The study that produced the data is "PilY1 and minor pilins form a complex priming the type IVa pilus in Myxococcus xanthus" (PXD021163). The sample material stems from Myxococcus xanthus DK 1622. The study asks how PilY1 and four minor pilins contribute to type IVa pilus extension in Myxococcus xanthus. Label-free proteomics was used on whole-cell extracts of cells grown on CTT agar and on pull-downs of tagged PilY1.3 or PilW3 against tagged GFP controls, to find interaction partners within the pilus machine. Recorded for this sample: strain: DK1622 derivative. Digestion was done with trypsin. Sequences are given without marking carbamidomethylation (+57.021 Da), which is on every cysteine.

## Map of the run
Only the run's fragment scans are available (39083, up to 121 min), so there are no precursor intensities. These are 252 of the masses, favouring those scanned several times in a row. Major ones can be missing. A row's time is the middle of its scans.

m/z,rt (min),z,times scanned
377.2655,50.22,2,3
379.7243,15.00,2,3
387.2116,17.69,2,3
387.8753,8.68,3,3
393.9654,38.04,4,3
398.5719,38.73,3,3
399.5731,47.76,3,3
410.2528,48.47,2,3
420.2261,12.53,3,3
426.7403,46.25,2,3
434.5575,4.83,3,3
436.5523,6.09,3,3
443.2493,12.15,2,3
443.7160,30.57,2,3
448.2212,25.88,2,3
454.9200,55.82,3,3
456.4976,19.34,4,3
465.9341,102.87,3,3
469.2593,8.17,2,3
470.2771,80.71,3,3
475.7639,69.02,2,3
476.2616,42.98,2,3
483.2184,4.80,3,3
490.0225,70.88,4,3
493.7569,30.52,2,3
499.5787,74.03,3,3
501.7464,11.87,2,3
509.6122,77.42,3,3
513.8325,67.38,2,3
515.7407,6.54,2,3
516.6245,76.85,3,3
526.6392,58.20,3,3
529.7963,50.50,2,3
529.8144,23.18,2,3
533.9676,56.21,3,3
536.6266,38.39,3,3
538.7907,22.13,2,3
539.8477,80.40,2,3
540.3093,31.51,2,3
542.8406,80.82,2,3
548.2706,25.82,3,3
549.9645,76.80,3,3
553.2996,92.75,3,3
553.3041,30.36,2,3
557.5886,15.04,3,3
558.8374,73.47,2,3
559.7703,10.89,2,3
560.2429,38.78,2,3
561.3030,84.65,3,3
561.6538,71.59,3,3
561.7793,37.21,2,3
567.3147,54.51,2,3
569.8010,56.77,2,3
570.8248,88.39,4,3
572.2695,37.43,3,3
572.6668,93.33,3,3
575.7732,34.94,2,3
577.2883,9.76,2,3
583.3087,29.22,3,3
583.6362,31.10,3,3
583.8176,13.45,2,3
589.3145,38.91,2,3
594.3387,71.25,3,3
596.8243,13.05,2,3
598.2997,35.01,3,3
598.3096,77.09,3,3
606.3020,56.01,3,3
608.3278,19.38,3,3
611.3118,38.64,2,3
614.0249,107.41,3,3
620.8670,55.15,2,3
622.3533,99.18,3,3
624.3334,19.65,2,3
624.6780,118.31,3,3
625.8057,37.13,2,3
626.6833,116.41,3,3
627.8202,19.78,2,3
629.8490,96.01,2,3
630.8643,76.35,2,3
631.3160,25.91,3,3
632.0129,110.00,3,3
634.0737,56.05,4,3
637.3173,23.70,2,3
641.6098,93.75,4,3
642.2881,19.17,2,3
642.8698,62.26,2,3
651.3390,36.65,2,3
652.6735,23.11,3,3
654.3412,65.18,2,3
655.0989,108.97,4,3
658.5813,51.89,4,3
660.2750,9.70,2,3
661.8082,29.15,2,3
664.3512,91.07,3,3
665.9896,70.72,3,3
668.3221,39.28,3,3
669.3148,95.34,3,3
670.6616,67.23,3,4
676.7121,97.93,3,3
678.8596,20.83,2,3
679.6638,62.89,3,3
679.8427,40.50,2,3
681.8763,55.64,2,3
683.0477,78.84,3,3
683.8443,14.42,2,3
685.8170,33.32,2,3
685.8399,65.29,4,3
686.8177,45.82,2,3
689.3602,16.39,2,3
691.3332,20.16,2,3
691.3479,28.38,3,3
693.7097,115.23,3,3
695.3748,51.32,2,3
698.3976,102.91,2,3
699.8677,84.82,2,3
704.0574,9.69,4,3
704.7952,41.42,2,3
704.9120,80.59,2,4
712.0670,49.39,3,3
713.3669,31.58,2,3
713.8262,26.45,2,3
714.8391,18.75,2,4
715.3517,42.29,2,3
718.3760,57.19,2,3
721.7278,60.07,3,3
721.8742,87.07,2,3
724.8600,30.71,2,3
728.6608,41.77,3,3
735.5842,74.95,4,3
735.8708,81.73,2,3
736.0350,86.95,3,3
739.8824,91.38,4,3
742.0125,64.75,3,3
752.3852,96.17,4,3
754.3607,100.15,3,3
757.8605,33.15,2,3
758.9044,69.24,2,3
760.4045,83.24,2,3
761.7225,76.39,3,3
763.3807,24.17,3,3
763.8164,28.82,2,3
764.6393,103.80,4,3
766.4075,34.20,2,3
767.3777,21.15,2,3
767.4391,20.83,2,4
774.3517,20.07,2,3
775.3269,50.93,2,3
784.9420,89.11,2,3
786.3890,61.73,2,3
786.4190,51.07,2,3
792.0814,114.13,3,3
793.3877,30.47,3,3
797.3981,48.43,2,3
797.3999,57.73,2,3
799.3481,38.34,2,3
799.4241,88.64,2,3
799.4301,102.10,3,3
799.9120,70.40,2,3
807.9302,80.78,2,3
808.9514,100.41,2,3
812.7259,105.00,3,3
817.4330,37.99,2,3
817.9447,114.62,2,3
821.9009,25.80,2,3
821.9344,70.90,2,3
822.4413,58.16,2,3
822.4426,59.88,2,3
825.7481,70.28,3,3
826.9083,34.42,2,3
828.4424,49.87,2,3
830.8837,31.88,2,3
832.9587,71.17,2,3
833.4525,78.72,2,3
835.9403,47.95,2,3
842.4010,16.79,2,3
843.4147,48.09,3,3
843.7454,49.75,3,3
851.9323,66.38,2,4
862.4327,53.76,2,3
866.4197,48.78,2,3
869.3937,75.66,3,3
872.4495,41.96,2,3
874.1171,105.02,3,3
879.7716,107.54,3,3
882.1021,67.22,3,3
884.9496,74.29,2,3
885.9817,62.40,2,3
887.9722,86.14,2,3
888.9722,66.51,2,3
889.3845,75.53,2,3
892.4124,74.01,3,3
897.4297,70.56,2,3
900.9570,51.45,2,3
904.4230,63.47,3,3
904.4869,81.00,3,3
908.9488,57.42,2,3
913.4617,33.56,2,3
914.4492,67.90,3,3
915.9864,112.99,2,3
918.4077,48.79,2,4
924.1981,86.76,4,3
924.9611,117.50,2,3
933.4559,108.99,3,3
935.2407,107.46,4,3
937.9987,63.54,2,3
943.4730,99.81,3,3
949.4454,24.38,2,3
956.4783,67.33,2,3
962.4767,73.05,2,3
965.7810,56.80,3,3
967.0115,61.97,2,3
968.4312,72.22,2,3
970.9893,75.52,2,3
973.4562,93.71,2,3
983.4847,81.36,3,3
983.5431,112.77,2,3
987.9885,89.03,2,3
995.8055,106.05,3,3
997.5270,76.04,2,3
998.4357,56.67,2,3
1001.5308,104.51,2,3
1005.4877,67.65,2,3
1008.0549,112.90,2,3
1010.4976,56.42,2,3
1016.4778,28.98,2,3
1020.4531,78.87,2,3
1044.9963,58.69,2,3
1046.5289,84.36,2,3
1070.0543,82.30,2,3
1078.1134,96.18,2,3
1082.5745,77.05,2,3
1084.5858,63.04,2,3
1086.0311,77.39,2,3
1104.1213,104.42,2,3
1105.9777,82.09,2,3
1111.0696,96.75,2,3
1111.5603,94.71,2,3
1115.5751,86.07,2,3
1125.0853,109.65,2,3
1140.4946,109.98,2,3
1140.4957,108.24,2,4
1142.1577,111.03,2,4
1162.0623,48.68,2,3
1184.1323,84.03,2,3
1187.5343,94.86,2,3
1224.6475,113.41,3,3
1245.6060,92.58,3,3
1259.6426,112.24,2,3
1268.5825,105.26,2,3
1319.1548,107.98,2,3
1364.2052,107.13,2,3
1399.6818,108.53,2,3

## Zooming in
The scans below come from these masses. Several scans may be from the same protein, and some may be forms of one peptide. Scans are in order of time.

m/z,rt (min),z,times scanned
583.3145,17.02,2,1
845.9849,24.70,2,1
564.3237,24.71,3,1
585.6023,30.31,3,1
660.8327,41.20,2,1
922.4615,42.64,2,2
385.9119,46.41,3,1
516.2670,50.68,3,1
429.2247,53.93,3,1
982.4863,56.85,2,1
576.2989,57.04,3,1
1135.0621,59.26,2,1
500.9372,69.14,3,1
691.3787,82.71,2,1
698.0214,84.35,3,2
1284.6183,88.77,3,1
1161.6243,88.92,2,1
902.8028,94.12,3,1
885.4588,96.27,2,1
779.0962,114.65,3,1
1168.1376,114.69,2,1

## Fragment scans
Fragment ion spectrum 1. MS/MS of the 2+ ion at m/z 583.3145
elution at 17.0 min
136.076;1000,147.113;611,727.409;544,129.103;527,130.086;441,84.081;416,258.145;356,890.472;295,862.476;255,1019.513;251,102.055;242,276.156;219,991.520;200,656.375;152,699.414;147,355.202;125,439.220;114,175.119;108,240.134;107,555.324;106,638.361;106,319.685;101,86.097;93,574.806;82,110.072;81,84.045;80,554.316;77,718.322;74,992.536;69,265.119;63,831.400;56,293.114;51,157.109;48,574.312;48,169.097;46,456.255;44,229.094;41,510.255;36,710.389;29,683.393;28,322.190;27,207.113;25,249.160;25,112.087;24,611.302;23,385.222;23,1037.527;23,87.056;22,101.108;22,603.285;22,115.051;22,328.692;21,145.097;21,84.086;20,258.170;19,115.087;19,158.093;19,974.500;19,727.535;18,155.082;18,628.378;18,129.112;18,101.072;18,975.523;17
Fragment assignments: 147.113 is y1+, 276.156 is y2+, 439.220 is y3+, 510.255 is y4+, 611.302 is y5+, 385.222 is b3+, 456.255 is b4+, 555.324 is b5+, 656.375 is b6+, 328.692 is b6++, 727.409 is b7+, 890.472 is b8+, 1019.513 is b9+, 129.103 is y1-H2O+, 130.086 is y1-NH3+, 258.145 is y2-H2O+, 991.520 is y9-H2O+, 638.361 is b6-H2O+, 319.685 is b6-H2O++, 710.389 is b7-NH3+, 355.202 is b7-H2O++, 129.112 is a1+, 628.378 is a6+, 699.414 is a7+, 862.476 is a8+, 574.312 is prec-H2O++, 574.806 is prec-NH3++, 265.119 is YE-CO internal, 293.114 is YE internal, 84.045 is Imm-E-H2O, 84.081 is Imm-K-NH3, 101.108 is Imm-K, 102.055 is Imm-E, 112.087 is Imm-R-NH3, 136.076 is Imm-Y
Proposed sequence: RVEAVTAYEK [secure]

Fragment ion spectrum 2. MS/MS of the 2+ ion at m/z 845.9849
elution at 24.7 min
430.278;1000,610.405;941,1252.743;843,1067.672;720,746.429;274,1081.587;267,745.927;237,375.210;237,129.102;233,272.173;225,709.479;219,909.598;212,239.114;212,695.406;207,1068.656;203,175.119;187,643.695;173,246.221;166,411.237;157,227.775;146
Fragment assignments: 175.119 is y1+, 272.173 is y2+, 610.405 is y5+, 709.479 is y6+, 909.598 is y8+, 1067.672 is y10+, 1252.743 is y12+, 695.406 is y13++, 745.927 is y14++, 1081.587 is b11+, 239.114 is TH internal, 746.429 is y14++ M+1
Proposed sequence: TVTHGQGTTVVPLKPR [secure]

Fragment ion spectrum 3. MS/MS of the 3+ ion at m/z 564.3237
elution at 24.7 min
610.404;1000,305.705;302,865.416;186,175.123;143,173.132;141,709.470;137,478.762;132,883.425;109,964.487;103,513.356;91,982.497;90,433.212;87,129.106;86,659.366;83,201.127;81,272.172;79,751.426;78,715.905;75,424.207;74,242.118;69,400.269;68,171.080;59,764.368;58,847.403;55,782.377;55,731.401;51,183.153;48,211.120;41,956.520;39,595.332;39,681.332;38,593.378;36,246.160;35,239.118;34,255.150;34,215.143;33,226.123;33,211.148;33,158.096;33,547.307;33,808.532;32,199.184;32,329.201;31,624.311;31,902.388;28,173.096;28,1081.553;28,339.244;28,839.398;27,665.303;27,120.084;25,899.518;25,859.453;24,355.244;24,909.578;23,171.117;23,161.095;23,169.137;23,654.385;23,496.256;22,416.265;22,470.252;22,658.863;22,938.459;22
Same neutral mass as scan 2, in a different charge state and at about the same time. The peaks in common include scan 2's y2+, y5+, y6+ and y8+.
Fragment assignments: 272.172 is y2+, 400.269 is y3+, 513.356 is y4+, 610.404 is y5+, 305.705 is y5++, 709.470 is y6+, 355.244 is y6++, 808.532 is y7+, 909.578 is y8+, 201.127 is b2+, 496.256 is b5+, 624.311 is b6+, 681.332 is b7+, 782.377 is b8+, 883.425 is b9+, 982.497 is b10+, 1081.553 is b11+, 255.150 is y2-NH3+, 593.378 is y5-NH3+, 764.368 is b8-H2O+, 865.416 is b9-H2O+, 433.212 is b9-H2O++, 964.487 is b10-H2O+
Proposed sequence: TVTHGQGTTVVPLKPR [secure]

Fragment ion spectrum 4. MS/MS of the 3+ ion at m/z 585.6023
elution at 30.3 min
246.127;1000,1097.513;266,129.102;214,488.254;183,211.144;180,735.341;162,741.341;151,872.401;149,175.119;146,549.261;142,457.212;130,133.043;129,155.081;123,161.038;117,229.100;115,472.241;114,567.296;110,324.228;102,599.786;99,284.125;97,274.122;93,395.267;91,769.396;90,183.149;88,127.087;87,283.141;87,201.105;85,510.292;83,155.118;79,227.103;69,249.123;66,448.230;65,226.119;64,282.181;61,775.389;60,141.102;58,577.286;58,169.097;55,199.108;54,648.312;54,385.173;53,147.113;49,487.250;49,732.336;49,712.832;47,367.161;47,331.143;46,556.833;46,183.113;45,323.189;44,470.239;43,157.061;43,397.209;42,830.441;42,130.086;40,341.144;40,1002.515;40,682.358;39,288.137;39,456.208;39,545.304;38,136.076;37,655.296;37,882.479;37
Fragment assignments: 175.119 is y1+, 448.230 is y3+, 648.312 is y5+, 735.341 is y6+, 872.401 is y7+, 1097.513 is y9+, 549.261 is y9++, 599.786 is y10++, 712.832 is y12++, 741.341 is y13++, 274.122 is b2+, 331.143 is b3+, 655.296 is y11-H2O++, 732.336 is y13-H2O++, 133.043 is a1+, 246.127 is a2+, 127.087 is GP-CO internal, 155.081 is GP internal, 199.108 is TP internal, 226.119 is PQ internal, 227.103 is PE internal, 284.125 is GPE internal, 385.173 is GPET internal, 397.209 is IGPE internal, 456.208 is ETPQ internal
Proposed sequence: CIGPETPQHSAEWSR [secure]

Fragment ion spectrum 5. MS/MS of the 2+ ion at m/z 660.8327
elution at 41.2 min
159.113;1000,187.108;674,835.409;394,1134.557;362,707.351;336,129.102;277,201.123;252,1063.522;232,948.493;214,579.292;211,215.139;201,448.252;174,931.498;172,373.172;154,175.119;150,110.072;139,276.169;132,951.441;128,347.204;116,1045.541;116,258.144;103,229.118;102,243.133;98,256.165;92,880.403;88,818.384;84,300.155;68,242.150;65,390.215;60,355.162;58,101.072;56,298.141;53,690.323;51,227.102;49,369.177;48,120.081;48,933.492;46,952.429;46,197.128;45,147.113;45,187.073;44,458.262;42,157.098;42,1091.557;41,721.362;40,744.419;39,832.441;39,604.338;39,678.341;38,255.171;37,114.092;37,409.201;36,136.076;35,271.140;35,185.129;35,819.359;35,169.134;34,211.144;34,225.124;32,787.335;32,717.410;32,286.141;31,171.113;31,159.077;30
Fragment assignments: 175.119 is y1+, 276.169 is y2+, 347.204 is y3+, 448.252 is y4+, 579.292 is y5+, 707.351 is y6+, 835.409 is y7+, 948.493 is y8+, 1063.522 is y9+, 1134.557 is y10+, 187.108 is b2+, 258.144 is b3+, 373.172 is b4+, 690.323 is y6-NH3+, 818.384 is y7-NH3+, 409.201 is y7-H2O++, 355.162 is b4-H2O+, 159.113 is a2+, 159.077 is AD-CO internal, 171.113 is VA internal, 187.073 is AD internal, 201.123 is DL-CO internal, 229.118 is DL internal, 242.150 is LQ internal, 286.141 is VAD internal, 300.155 is ADL internal, 101.072 is Imm-Q
Proposed sequence: SVADLQQMTATR [secure]

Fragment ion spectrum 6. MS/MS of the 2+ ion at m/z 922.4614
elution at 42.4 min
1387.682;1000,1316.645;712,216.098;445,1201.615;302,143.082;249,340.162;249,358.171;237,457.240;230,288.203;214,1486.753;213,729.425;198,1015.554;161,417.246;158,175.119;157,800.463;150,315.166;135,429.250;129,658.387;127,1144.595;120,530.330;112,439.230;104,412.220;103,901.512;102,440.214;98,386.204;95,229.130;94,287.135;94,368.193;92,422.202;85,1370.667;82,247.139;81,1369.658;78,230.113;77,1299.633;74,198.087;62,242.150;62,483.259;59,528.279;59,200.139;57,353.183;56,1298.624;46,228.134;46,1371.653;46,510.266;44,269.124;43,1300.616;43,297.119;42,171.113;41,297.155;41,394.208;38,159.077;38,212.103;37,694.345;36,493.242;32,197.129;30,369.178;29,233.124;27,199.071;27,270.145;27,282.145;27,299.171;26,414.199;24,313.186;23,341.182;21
Fragment assignments: -
Proposed sequence: no peptide assigned

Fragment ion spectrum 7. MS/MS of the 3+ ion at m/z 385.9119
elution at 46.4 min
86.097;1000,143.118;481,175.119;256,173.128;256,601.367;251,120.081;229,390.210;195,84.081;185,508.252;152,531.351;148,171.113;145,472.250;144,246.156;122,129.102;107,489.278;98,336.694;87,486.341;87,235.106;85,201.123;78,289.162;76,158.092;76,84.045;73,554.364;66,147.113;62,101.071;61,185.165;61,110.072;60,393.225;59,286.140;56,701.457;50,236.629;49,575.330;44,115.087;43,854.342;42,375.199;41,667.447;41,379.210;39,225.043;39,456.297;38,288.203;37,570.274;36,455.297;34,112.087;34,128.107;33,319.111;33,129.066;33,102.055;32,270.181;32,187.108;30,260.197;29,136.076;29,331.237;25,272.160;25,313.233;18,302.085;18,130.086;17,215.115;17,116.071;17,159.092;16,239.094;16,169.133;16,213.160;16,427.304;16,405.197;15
Fragment assignments: 175.119 is y1+, 289.162 is y3+, 390.210 is y4+, 489.278 is y5+, 455.297 is b5+, 554.364 is b6+, 667.447 is b7+, 158.092 is y1-NH3+, 215.115 is y2-NH3+, 472.250 is y5-NH3+, 236.629 is y5-NH3++, 427.304 is a5+, 270.181 is GLV internal, 84.081 is Imm-K-NH3, 86.097 is Imm-L/I, 112.087 is Imm-R-NH3
Proposed sequence: GKGLVVLVTGGR [secure]

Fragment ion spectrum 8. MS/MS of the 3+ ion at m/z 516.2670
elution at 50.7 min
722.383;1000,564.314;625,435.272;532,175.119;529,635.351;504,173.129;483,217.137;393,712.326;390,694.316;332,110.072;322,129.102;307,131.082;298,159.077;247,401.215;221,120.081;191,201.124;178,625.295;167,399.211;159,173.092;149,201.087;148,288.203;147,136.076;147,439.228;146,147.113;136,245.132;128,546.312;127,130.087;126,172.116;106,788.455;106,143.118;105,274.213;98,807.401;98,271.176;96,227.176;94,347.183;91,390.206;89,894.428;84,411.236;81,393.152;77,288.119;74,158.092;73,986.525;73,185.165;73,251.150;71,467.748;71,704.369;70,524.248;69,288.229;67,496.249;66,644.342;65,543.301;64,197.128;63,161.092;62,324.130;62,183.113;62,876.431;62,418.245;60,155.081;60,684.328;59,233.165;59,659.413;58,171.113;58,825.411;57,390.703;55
Fragment assignments: 175.119 is y1+, 288.203 is y2+, 435.272 is y3+, 564.314 is y4+, 635.351 is y5+, 722.383 is y6+, 439.228 is b4+, 496.249 is b5+, 625.295 is b6+, 712.326 is b7+, 825.411 is b8+, 158.092 is y1-NH3+, 271.176 is y2-NH3+, 704.369 is y6-H2O+, 694.316 is b7-H2O+, 807.401 is b8-H2O+, 894.428 is b9-H2O+, 161.092 is a2+, 411.236 is a4+, 684.328 is a7+, 131.082 is SA-CO internal, 159.077 is SA internal, 173.092 is AE-CO internal, 173.129 is SL-CO internal, 183.113 is SL-H2O internal, 201.087 is AE internal, 201.124 is SL internal, 251.150 is LH internal, 288.119 is SAE internal, 324.130 is HGE internal, 110.072 is Imm-H, 120.081 is Imm-F
Proposed sequence: TSLHGESISAEFIR [secure]

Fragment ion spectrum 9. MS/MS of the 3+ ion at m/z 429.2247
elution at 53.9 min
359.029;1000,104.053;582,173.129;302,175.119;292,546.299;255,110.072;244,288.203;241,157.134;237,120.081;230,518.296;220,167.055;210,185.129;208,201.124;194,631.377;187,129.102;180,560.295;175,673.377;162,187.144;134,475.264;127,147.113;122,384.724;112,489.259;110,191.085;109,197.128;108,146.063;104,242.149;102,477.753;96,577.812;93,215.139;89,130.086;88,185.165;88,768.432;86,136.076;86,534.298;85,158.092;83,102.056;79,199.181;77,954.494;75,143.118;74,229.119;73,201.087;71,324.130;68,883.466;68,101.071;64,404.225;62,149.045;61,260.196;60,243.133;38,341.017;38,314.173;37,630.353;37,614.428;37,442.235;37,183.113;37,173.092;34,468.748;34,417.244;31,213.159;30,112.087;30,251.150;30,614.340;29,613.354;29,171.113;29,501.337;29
Fragment assignments: 175.119 is y1+, 288.203 is y2+, 417.244 is y3+, 518.296 is y4+, 631.377 is y5+, 768.432 is y6+, 384.724 is y6++, 883.466 is y7+, 442.235 is y7++, 954.494 is y8+, 477.753 is y8++, 534.298 is y9++, 577.812 is y10++, 158.092 is y1-NH3+, 614.340 is y5-NH3+, 468.748 is y8-H2O++, 191.085 is a2+, 324.130 is ADH internal, 102.056 is Imm-E, 104.053 is Imm-M, 110.072 is Imm-H, 112.087 is Imm-R-NH3
Proposed sequence: MSLADHLTELR [secure]

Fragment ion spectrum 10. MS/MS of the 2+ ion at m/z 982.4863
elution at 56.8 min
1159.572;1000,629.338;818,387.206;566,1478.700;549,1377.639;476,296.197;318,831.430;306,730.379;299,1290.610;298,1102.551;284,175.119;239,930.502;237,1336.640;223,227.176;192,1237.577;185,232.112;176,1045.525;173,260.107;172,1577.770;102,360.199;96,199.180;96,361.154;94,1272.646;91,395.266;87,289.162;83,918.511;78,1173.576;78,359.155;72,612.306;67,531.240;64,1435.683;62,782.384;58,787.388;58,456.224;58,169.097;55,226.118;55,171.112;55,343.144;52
Fragment assignments: 175.119 is y1+, 289.162 is y2+, 360.199 is y3+, 629.338 is y6+, 730.379 is y7+, 831.430 is y8+, 930.502 is y9+, 1045.525 is y10+, 1102.551 is y11+, 1159.572 is y12+, 1290.610 is y13+, 1377.639 is y14+, 1478.700 is y15+, 1577.770 is y16+, 227.176 is b2+, 387.206 is b3+, 612.306 is y6-NH3+, 787.388 is b7-H2O+, 199.180 is a2+, 169.097 is PA internal, 232.112 is CV-CO internal, 260.107 is CV internal, 343.144 is CVT-H2O internal, 361.154 is CVT internal
Proposed sequence: ILCVTSMGGDVTTPATANR [secure]

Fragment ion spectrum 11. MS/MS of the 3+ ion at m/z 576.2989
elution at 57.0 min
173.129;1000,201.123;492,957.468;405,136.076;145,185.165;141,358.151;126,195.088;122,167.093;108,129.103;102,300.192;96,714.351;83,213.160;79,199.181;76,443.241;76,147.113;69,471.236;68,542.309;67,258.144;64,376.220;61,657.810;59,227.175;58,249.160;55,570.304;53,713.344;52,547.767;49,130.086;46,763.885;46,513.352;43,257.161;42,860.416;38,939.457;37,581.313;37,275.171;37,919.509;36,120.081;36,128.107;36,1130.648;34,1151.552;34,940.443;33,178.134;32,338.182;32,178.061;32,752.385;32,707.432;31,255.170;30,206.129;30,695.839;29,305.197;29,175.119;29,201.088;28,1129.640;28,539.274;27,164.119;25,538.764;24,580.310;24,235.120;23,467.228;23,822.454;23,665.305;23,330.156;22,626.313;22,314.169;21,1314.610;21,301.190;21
Fragment assignments: 147.113 is y1+, 275.171 is y2+, 376.220 is y3+, 626.313 is y5+, 713.344 is y6+, 860.416 is y7+, 957.468 is y8+, 547.767 is y9++, 1151.552 is y10+, 1314.610 is y11+, 657.810 is y11++, 714.351 is y12++, 763.885 is y13++, 201.123 is b2+, 300.192 is b3+, 129.103 is y1-H2O+, 130.086 is y1-NH3+, 257.161 is y2-H2O+, 258.144 is y2-NH3+, 939.457 is y8-H2O+, 940.443 is y8-NH3+, 538.764 is y9-H2O++, 173.129 is a2+, 167.093 is GH-CO internal, 185.165 is LV-CO internal, 195.088 is GH internal, 213.160 is LV internal, 235.120 is HP internal, 358.151 is YGH internal, 471.236 is LYGH internal, 120.081 is Imm-F, 136.076 is Imm-Y
Proposed sequence: SLVLYGHPFSSYTQK [secure]

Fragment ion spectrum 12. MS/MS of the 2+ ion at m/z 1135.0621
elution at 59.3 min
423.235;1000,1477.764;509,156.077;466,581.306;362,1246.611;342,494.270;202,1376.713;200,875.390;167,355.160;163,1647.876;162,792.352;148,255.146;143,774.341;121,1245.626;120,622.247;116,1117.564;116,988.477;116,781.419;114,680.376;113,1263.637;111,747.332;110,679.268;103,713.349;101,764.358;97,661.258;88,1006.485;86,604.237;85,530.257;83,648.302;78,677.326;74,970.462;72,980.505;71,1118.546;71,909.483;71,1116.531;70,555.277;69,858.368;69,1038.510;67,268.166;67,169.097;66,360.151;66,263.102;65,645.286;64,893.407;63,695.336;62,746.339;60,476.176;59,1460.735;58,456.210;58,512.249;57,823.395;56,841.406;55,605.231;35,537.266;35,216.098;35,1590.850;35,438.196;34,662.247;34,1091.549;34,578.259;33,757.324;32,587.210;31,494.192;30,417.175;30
Fragment assignments: 156.077 is y1+, 255.146 is y2+, 423.235 is y4+, 494.270 is y5+, 581.306 is y6+, 680.376 is y7+, 781.419 is y8+, 909.483 is y9+, 1038.510 is y10+, 1263.637 is y12+, 1376.713 is y13+, 1477.764 is y14+, 1590.850 is y15+, 1647.876 is y16+, 263.102 is b2+, 494.192 is b5+, 622.247 is b6+, 679.268 is b7+, 792.352 is b8+, 893.407 is b9+, 1006.485 is b10+, 1117.564 is y11-H2O+, 1118.546 is y11-NH3+, 1245.626 is y12-H2O+, 1246.611 is y12-NH3+, 1460.735 is y14-NH3+, 476.176 is b5-H2O+, 604.237 is b6-H2O+, 661.258 is b7-H2O+, 662.247 is b7-NH3+, 774.341 is b8-H2O+, 875.390 is b9-H2O+, 988.477 is b10-H2O+, 1116.531 is b11-H2O+, 764.358 is a8+, 169.097 is AP internal, 216.098 is SQ internal, 268.166 is PAV internal, 355.160 is QPE internal, 360.151 is SGSQ internal, 456.210 is PEQT internal, 555.277 is PEQTV internal
Proposed sequence: FDSGSQGITLQPEQTVSAPAVH [secure]

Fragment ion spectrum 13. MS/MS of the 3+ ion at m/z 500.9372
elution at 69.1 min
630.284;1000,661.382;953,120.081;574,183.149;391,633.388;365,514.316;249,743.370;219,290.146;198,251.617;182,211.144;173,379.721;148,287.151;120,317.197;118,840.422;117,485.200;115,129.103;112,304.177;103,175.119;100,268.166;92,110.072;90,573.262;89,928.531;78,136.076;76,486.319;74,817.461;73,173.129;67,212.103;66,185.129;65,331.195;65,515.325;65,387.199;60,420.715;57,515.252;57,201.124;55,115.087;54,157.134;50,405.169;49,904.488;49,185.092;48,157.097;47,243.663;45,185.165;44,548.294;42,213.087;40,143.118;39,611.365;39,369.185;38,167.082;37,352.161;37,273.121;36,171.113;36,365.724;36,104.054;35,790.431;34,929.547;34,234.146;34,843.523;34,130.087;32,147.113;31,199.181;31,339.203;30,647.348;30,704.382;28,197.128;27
Fragment assignments: 290.146 is y2+, 405.169 is y3+, 251.617 is y4++, 573.262 is y5+, 630.284 is y6+, 743.370 is y7+, 840.422 is y8+, 420.715 is y8++, 304.177 is b2+, 514.316 is b4+, 661.382 is b5+, 331.195 is b5++, 379.721 is b6++, 273.121 is y2-NH3+, 485.200 is y4-NH3+, 287.151 is b2-NH3+, 486.319 is a4+, 633.388 is a5+, 143.118 is LG-CO internal, 171.113 is LG internal, 183.149 is PL-CO internal, 185.092 is PD-CO internal, 211.144 is PL internal, 213.087 is PD internal, 268.166 is PLG internal, 339.203 is PLGA internal, 120.081 is Imm-F
Proposed sequence: FRPLFPLGAPDRD [secure]

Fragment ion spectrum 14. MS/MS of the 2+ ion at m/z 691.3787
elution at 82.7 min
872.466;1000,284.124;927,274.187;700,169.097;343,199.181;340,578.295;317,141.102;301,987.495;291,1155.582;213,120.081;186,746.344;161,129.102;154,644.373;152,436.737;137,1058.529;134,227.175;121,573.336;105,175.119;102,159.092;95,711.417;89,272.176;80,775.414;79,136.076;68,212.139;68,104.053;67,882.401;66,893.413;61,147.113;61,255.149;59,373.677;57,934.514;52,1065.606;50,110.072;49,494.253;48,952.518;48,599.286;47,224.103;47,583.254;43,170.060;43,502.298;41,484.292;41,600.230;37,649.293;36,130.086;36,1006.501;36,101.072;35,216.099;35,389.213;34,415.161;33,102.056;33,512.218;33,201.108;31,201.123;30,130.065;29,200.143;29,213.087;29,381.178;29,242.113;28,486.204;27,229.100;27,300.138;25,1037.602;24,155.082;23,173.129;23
Fragment assignments: 175.119 is y1+, 274.187 is y2+, 389.213 is y3+, 502.298 is y4+, 573.336 is y5+, 644.373 is y6+, 775.414 is y7+, 872.466 is y8+, 436.737 is y8++, 987.495 is y9+, 494.253 is y9++, 1058.529 is y10+, 1155.582 is y11+, 578.295 is y11++, 227.175 is b2+, 484.292 is y4-H2O+, 199.181 is a2+, 141.102 is PA-CO internal, 169.097 is PA internal, 213.087 is DP internal, 229.100 is PM internal, 284.124 is PAD internal, 300.138 is PMA internal, 381.178 is PADP internal, 512.218 is PADPM internal, 583.254 is PADPMA internal, 599.286 is PMAALD internal, 104.053 is Imm-M
Proposed sequence: LLPADPMAALDVR [secure]

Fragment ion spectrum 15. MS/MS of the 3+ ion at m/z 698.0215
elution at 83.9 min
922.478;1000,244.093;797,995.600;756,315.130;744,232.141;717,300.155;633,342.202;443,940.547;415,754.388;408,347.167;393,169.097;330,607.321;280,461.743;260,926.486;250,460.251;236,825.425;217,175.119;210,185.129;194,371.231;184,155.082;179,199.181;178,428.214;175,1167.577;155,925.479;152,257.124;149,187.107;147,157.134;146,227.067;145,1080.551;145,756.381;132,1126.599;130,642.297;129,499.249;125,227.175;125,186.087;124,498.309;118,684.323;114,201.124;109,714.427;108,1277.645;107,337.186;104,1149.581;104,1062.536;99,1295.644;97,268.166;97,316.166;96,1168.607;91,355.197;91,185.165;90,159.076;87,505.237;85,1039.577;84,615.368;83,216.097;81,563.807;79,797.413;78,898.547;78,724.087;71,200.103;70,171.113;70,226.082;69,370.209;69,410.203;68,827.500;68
Fragment assignments: -
Proposed sequence: no reliable match

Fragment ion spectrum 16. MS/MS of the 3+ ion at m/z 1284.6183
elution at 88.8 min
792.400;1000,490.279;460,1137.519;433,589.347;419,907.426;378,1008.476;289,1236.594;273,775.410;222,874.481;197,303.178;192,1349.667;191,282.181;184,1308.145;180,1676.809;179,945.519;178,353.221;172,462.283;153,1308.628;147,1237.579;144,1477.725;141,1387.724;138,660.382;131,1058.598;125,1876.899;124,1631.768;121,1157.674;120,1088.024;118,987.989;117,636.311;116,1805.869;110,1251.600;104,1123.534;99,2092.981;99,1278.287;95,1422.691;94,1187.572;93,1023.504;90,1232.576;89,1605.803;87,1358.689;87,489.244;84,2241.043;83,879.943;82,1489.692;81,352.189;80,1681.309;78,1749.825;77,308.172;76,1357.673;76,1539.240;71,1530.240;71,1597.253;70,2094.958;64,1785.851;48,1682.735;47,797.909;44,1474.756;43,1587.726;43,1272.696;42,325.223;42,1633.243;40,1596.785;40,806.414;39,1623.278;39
Fragment assignments: -
Proposed sequence: no confident match

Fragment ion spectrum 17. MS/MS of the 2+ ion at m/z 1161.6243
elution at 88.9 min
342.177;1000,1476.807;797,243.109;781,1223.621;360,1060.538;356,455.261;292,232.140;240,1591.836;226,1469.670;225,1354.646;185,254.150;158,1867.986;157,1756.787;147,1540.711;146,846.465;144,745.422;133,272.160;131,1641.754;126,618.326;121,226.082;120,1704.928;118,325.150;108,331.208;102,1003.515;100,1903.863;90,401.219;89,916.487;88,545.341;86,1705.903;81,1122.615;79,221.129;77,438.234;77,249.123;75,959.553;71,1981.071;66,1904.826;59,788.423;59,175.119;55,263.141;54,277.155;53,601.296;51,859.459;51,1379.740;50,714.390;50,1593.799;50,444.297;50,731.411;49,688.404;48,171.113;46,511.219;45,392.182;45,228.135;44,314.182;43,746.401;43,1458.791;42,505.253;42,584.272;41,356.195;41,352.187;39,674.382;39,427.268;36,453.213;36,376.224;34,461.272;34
Fragment assignments: 461.272 is y4+, 688.404 is y7+, 745.422 is y8+, 846.465 is y9+, 959.553 is y10+, 1122.615 is y11+, 1476.807 is y15+, 1591.836 is y16+, 1704.928 is y17+, 1867.986 is y18+, 1981.071 is y19+, 243.109 is b2+, 342.177 is b3+, 455.261 is b4+, 618.326 is b5+, 731.411 is b6+, 226.082 is b2-NH3+, 325.150 is b3-NH3+, 438.234 is b4-NH3+, 601.296 is b5-NH3+, 714.390 is b6-NH3+, 314.182 is a3+, 427.268 is a4+, 228.135 is QV internal, 254.150 is PGV internal, 277.155 is IY internal, 356.195 is GGIQ internal, 376.224 is VIY internal, 392.182 is YLD internal
Proposed sequence: NQVIYLDPGVTYLTGGGIQSVK [secure]
Likely interfering peptide: GITFFDTADMYGSGANETLVGR (2+), giving 171.113 is b2+, 175.119 is y1+, 232.140 is y2+, 272.160 is b3+, 331.208 is y3+, 444.297 is y4+, 545.341 is y5+, 674.382 is y6+, 788.423 is y7+, 859.459 is y8+, 916.487 is y9+, 1003.515 is y10+, 1060.538 is y11+, 1354.646 is y13+, 1469.670 is y14+, 1540.711 is y15+, 1641.754 is y16+, 1756.787 is y17+, 1903.863 is y18+

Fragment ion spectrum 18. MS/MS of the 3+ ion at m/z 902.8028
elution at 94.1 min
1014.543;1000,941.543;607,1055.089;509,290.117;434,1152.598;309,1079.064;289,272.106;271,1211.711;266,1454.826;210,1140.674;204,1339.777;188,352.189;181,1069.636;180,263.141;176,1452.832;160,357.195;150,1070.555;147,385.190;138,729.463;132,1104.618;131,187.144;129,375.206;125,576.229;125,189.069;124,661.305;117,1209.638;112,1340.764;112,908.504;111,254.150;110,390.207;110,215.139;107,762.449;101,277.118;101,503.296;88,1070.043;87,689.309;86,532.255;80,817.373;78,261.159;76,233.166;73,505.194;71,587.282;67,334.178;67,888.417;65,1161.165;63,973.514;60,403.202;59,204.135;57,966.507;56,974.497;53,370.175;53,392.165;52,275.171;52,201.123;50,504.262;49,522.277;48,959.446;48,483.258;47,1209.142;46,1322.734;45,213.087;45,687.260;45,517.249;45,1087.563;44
Fragment assignments: 390.207 is y4+, 503.296 is y5+, 729.463 is y7+, 941.543 is y9+, 1069.636 is y10+, 1140.674 is y11+, 1211.711 is y12+, 1339.777 is y13+, 762.449 is y15++, 908.504 is y17++, 1014.543 is y19++, 1079.064 is y20++, 1152.598 is y21++, 1209.142 is y22++, 189.069 is b2+, 290.117 is b3+, 403.202 is b4+, 1322.734 is y13-NH3+, 1070.555 is y20-NH3++, 272.106 is b3-H2O+, 385.190 is b4-H2O+, 532.255 is b5-H2O+, 661.305 is b6-H2O+, 375.206 is a4+, 187.144 is TL-CO internal, 213.087 is PD internal, 215.139 is TL internal, 233.166 is LF-CO internal, 261.159 is LF internal, 277.118 is FE internal, 505.194 is EPDY internal, 576.229 is PDYEA internal, 1209.638 is y22++ M+1
Proposed sequence: MGTLFEPDYEALQAAKPDLIITGGR [secure]

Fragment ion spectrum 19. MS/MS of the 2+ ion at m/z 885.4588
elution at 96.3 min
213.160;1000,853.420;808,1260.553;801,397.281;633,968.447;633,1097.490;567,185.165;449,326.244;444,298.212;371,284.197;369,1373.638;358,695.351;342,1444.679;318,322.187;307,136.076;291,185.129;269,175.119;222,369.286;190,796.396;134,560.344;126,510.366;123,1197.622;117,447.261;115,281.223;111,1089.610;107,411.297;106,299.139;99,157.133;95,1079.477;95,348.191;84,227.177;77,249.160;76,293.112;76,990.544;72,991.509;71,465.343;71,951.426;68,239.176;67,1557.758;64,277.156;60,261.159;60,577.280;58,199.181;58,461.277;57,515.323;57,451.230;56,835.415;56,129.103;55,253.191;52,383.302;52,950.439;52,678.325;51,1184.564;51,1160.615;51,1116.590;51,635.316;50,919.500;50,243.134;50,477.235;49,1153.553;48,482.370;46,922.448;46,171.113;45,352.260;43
Fragment assignments: 175.119 is y1+, 322.187 is y2+, 451.230 is y3+, 695.351 is y5+, 796.396 is y6+, 853.420 is y7+, 968.447 is y8+, 1097.490 is y9+, 1260.553 is y10+, 1373.638 is y11+, 1444.679 is y12+, 1557.758 is y13+, 213.160 is b2+, 326.244 is b3+, 397.281 is b4+, 510.366 is b5+, 678.325 is y5-NH3+, 835.415 is y7-H2O+, 950.439 is y8-H2O+, 951.426 is y8-NH3+, 1079.477 is y9-H2O+, 185.165 is a2+, 369.286 is a4+, 482.370 is a5+, 157.133 is IA-CO internal, 185.129 is IA internal, 199.181 is LI-CO internal, 227.177 is LI internal, 249.160 is LY-CO internal, 277.156 is LY internal, 293.112 is YE internal, 298.212 is LIA internal, 348.191 is ALY internal, 411.297 is LIAL internal, 461.277 is IALY internal, 477.235 is ALYE internal, 136.076 is Imm-Y
Proposed sequence: VLIALYEN[+0.9840]GTPFEFR [secure]

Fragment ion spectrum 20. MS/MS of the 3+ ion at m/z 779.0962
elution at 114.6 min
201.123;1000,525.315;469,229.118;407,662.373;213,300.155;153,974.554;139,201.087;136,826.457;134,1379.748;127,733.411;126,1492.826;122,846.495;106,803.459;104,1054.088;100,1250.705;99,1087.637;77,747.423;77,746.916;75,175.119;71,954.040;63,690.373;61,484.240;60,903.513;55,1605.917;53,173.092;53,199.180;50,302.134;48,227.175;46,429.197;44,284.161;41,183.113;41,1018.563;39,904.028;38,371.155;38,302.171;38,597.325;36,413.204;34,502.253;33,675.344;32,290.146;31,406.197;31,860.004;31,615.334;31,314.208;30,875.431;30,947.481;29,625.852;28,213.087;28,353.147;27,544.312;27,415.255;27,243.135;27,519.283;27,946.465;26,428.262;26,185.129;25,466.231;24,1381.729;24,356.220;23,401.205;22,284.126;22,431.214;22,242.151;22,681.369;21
Fragment assignments: 175.119 is y1+, 428.262 is y4+, 525.315 is y5+, 662.373 is y6+, 733.411 is y7+, 846.495 is y8+, 974.554 is y9+, 1087.637 is y10+, 1250.705 is y11+, 625.852 is y11++, 1379.748 is y12+, 690.373 is y12++, 1492.826 is y13+, 746.916 is y13++, 1605.917 is y14+, 803.459 is y14++, 860.004 is y15++, 903.513 is y16++, 954.040 is y17++, 1018.563 is y18++, 1054.088 is y19++, 229.118 is b2+, 300.155 is b3+, 429.197 is b4+, 681.369 is y12-H2O++, 201.123 is a2+, 401.205 is a4+, 173.092 is AE-CO internal, 185.129 is IA internal, 199.180 is II-CO internal, 201.087 is AE internal, 227.175 is II internal, 242.151 is LQ internal, 243.135 is IE internal, 284.126 is AET-H2O internal, 284.161 is TSI-H2O internal, 302.134 is AET internal, 302.171 is TSI internal, 314.208 is SII internal, 356.220 is IIE internal, 406.197 is IEY internal, 415.255 is TSII internal, 431.214 is ETSI internal, 519.283 is IIEY internal, 747.423 is y13++ M+1
Proposed sequence: DIAETSIIIEYLQLAHPGPVR [secure]

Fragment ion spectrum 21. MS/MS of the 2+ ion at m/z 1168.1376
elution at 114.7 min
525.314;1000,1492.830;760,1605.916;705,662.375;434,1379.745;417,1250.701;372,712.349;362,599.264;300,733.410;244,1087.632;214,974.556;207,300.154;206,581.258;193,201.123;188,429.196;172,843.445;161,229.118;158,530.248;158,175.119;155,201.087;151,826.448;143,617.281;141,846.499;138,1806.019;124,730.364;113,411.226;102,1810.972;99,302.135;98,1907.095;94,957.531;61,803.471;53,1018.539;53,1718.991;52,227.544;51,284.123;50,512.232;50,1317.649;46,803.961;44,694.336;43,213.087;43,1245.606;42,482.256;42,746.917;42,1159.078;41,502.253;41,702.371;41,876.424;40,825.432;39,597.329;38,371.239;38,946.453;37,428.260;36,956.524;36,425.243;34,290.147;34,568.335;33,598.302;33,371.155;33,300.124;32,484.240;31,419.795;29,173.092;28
Same neutral mass as scan 20, at another charge and at about the same time. Shared peaks include that scan's y9+, y10+, y11+, y12+, y13+, y13++, y14+ and y14++.
Fragment assignments: 175.119 is y1+, 371.239 is y3+, 428.260 is y4+, 525.314 is y5+, 662.375 is y6+, 733.410 is y7+, 846.499 is y8+, 974.556 is y9+, 1087.632 is y10+, 1250.701 is y11+, 1379.745 is y12+, 1492.830 is y13+, 746.917 is y13++, 1605.916 is y14+, 803.471 is y14++, 1718.991 is y15+, 1806.019 is y16+, 1907.095 is y17+, 229.118 is b2+, 300.154 is b3+, 429.196 is b4+, 530.248 is b5+, 617.281 is b6+, 730.364 is b7+, 843.445 is b8+, 956.524 is b9+, 1810.972 is b16+, 957.531 is y9-NH3+, 512.232 is b5-H2O+, 599.264 is b6-H2O+, 712.349 is b7-H2O+, 825.432 is b8-H2O+, 201.123 is a2+, 502.253 is a5+, 702.371 is a7+, 173.092 is AE-CO internal, 201.087 is AE internal, 284.123 is AET-H2O internal, 302.135 is AET internal
Proposed sequence: DIAETSIIIEYLQLAHPGPVR [secure]

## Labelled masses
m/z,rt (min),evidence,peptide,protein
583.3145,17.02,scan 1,RVEAVTAYEK,tatC
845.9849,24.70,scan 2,TVTHGQGTTVVPLKPR,Ferric siderophore ABC transporter periplasmic ferric siderophore-binding protein (Q1DEG8)
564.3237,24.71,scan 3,TVTHGQGTTVVPLKPR,Ferric siderophore ABC transporter periplasmic ferric siderophore-binding protein (Q1DEG8)
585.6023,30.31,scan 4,CIGPETPQHSAEWSR,Glutathione S-transferase family protein (Q1D559)
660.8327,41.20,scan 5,SVADLQQMTATR,Ferric siderophore ABC transporter periplasmic ferric siderophore-binding protein (Q1DEG8)
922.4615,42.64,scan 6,unlabelled,-
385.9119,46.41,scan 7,GKGLVVLVTGGR,Ferric siderophore ABC transporter periplasmic ferric siderophore-binding protein (Q1DEG8)
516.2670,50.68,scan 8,TSLHGESISAEFIR,Ferric siderophore ABC transporter periplasmic ferric siderophore-binding protein (Q1DEG8)
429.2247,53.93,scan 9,MSLADHLTELR,tatC
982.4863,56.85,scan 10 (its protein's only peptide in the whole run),ILCVTSMGGDVTTPATANR,3-oxoacyl-ACP synthase (Q1CW68) (rests on one peptide)
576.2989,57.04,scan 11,SLVLYGHPFSSYTQK,Glutathione S-transferase family protein (Q1D559)
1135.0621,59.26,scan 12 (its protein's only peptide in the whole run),FDSGSQGITLQPEQTVSAPAVH,Conserved domain protein (Q1DCI6) (rests on one peptide)
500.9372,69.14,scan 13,FRPLFPLGAPDRD,Glutathione S-transferase family protein (Q1D559)
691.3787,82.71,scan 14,LLPADPMAALDVR,Glutathione S-transferase family protein (Q1D559)
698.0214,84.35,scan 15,unlabelled,-
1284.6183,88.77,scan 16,unlabelled,-
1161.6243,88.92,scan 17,NQVIYLDPGVTYLTGGGIQSVK,Ferric siderophore ABC transporter periplasmic ferric siderophore-binding protein (Q1DEG8)
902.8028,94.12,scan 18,MGTLFEPDYEALQAAKPDLIITGGR,Ferric siderophore ABC transporter periplasmic ferric siderophore-binding protein (Q1DEG8)
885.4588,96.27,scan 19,VLIALYEN[+0.9840]GTPFEFR,Glutathione S-transferase family protein (Q1D559)
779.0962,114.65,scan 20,DIAETSIIIEYLQLAHPGPVR,Glutathione S-transferase family protein (Q1D559)
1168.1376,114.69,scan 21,DIAETSIIIEYLQLAHPGPVR,Glutathione S-transferase family protein (Q1D559)

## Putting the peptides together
- Scans 1 and 9: 2 peptides of Sec-independent protein translocase protein TatC (tatC, Q1CZY2). These scans cover residues 1-11 and 232-241 of its 401 residues.
- Scans 2, 3, 5, 7, 8, 17 and 18: 6 peptides of Ferric siderophore ABC transporter periplasmic ferric siderophore-binding protein (MXAN_0687, Q1DEG8). These scans cover residues 24-39, 82-106, 161-184, 212-225 and 266-287 of its 301 residues.
- Scans 4, 11, 13, 14, 19, 20 and 21: 6 peptides of Glutathione S-transferase family protein (MXAN_4035, Q1D559). These scans cover residues 2-46, 62-95 and 208-220 of its 220 residues.